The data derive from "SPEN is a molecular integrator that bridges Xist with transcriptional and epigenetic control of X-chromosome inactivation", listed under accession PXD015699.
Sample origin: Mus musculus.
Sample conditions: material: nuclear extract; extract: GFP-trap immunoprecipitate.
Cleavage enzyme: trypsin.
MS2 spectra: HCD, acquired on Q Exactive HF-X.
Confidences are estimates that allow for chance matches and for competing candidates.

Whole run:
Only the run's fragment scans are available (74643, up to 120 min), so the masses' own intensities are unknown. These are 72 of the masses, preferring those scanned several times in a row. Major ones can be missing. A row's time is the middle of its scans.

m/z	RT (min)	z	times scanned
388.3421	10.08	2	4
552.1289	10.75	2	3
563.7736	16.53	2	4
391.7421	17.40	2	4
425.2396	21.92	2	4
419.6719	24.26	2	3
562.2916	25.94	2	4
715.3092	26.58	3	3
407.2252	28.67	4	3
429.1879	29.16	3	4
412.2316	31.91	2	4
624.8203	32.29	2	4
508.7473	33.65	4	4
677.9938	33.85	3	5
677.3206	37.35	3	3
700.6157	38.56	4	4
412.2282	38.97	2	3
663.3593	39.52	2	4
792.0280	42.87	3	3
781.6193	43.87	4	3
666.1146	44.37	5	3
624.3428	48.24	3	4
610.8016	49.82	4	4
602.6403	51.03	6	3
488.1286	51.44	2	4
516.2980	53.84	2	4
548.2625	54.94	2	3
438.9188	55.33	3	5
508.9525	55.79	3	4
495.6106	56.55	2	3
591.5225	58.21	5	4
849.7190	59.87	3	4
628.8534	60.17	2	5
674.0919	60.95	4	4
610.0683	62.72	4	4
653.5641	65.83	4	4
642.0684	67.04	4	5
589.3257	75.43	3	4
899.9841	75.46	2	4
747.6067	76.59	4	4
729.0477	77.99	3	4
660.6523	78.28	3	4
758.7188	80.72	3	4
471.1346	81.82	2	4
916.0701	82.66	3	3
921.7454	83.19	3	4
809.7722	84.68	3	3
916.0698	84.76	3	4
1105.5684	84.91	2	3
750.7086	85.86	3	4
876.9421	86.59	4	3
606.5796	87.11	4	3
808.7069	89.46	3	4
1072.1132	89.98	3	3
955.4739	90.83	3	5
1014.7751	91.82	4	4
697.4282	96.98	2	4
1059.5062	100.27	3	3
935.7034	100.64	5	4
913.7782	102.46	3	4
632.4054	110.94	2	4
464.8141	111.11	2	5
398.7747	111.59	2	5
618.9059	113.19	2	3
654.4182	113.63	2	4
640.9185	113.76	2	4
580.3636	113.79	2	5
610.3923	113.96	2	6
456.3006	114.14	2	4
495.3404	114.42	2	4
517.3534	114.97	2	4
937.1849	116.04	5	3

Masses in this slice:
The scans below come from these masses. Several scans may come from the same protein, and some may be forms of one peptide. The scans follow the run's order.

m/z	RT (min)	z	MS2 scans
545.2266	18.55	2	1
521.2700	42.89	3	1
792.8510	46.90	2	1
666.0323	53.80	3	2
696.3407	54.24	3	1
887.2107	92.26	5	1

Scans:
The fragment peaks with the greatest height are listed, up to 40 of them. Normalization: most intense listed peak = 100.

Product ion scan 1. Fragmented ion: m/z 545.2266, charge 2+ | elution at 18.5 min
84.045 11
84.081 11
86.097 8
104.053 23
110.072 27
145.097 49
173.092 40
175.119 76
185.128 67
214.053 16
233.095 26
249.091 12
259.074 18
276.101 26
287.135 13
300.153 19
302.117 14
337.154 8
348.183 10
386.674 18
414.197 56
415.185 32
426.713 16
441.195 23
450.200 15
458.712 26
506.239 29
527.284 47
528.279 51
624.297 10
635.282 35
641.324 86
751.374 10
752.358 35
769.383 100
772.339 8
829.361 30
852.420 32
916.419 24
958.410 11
Potential peptides:
1. MEGHEAMER, 0.99
Source protein: Transcriptional repressor p66-beta (Gatad2b, Q8VHR5)
Explained peaks: 84.045 Imm-E-H2O, 104.053 Imm-M, 110.072 Imm-H, 175.119 y1, 233.095 a2, 287.135 y2-NH3, 386.674 y6(2+), 415.185 y7(2+), 506.239 y4, 635.282 y5, 772.339 y6, 829.361 y7, 958.410 y8

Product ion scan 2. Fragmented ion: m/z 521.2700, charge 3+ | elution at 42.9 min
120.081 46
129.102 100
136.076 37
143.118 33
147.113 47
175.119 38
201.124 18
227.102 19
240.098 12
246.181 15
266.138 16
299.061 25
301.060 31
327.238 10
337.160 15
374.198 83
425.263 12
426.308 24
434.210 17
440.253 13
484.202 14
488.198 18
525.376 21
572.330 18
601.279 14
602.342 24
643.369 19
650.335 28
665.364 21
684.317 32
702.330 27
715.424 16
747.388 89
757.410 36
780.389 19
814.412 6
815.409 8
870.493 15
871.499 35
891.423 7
Potential peptides:
1. DEKDLTIPESSTVK, 0.99
Source protein: Cytokine-like nuclear factor N-PAC (Glyr1, Q922P9)
Explained peaks: 129.102 y1-H2O, 147.113 y1, 246.181 y2, 374.198 y7(2+), 488.198 b4, 601.279 b5, 650.335 y6, 684.317 b6-H2O, 702.330 b6, 747.388 y7, 815.409 b7

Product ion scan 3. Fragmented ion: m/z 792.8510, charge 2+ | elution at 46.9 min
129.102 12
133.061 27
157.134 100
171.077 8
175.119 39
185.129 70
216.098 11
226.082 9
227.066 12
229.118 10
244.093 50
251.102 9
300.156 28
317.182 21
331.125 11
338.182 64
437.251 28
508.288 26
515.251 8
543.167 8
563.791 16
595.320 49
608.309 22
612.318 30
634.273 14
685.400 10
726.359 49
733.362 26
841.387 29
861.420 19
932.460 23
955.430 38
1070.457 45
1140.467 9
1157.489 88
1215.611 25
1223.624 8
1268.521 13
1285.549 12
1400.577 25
Potential peptides:
1. ALDQSDNDMSAVYR, 0.99
Source protein: Cytokine-like nuclear factor N-PAC (Glyr1, Q922P9)
Explained peaks: 157.134 a2, 175.119 y1, 185.129 b2, 216.098 int QS, 229.118 int LD, 244.093 int DQ, 300.156 b3, 331.125 int DQS, 338.182 y2, 437.251 y3, 508.288 y4, 515.251 b5, 595.320 y5, 634.273 y11-H2O(2+), 726.359 y6, 841.387 y7, 955.430 y8, 1070.457 y9, 1140.467 y10-NH3, 1157.489 y10, 1268.521 y11-NH3, 1285.549 y11, 1400.577 y12

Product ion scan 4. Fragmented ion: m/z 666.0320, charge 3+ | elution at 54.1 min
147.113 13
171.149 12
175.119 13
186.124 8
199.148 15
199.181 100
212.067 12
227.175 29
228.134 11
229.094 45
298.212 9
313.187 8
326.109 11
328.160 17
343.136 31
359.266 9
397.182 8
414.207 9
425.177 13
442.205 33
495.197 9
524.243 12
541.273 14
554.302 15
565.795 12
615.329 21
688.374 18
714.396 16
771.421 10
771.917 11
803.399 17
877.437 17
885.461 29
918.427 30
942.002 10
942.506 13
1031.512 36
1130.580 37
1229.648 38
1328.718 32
Potential peptides: none found

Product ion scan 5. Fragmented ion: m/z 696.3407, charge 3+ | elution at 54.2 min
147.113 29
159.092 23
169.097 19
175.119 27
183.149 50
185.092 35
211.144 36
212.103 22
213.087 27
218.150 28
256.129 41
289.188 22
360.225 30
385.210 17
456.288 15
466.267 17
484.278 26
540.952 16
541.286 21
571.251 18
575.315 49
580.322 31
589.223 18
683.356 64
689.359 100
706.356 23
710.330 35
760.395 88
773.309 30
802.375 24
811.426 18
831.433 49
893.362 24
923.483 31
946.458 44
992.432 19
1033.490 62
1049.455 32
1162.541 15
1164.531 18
Potential peptides:
1. VSSPLPSPSAMSDAANSQAAAK, 0.99
Source protein: Transcriptional repressor p66-beta (Gatad2b, Q8VHR5)
Explained peaks: 147.113 y1, 169.097 b2-H2O, 183.149 int PL-CO, 185.092 int SP, 211.144 int PL, 218.150 y2, 256.129 b3-H2O, 289.188 y3, 360.225 y4, 385.210 int SSPL, 466.267 b5-H2O, 484.278 b5, 571.251 int PSPSAM, 575.315 y6, 689.359 y7, 710.330 y15(2+), 760.395 y8, 802.375 y17(2+), 831.433 y9, 923.483 b10, 946.458 y10, 1033.490 y11, 1164.531 y12

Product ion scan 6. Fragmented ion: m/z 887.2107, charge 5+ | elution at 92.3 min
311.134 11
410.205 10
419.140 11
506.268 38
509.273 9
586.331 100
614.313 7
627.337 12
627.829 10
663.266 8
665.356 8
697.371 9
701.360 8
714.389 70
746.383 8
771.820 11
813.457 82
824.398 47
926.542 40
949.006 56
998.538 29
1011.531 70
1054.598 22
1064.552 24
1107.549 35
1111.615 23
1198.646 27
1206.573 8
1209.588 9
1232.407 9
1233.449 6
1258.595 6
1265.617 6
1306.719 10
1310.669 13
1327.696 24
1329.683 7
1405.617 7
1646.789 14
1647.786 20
Potential peptides: unknown

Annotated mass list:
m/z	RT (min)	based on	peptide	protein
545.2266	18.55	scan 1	MEGHEAMER	Gatad2b
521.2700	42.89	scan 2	DEKDLTIPESSTVK	Glyr1
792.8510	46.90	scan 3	ALDQSDNDMSAVYR	Glyr1
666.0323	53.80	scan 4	unlabelled	-
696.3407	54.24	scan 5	VSSPLPSPSAMSDAANSQAAAK	Gatad2b
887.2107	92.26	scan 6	unlabelled	-

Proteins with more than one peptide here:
- Scans 1 and 5: 2 peptides of Transcriptional repressor p66-beta (Gatad2b, Q8VHR5). These scans cover residues 34-42 and 333-354 of its 594 residues.
- Scans 2 and 3: 2 peptides of Cytokine-like nuclear factor N-PAC (Glyr1, Q922P9). These scans cover residues 176-189 and 529-542 of its 546 residues.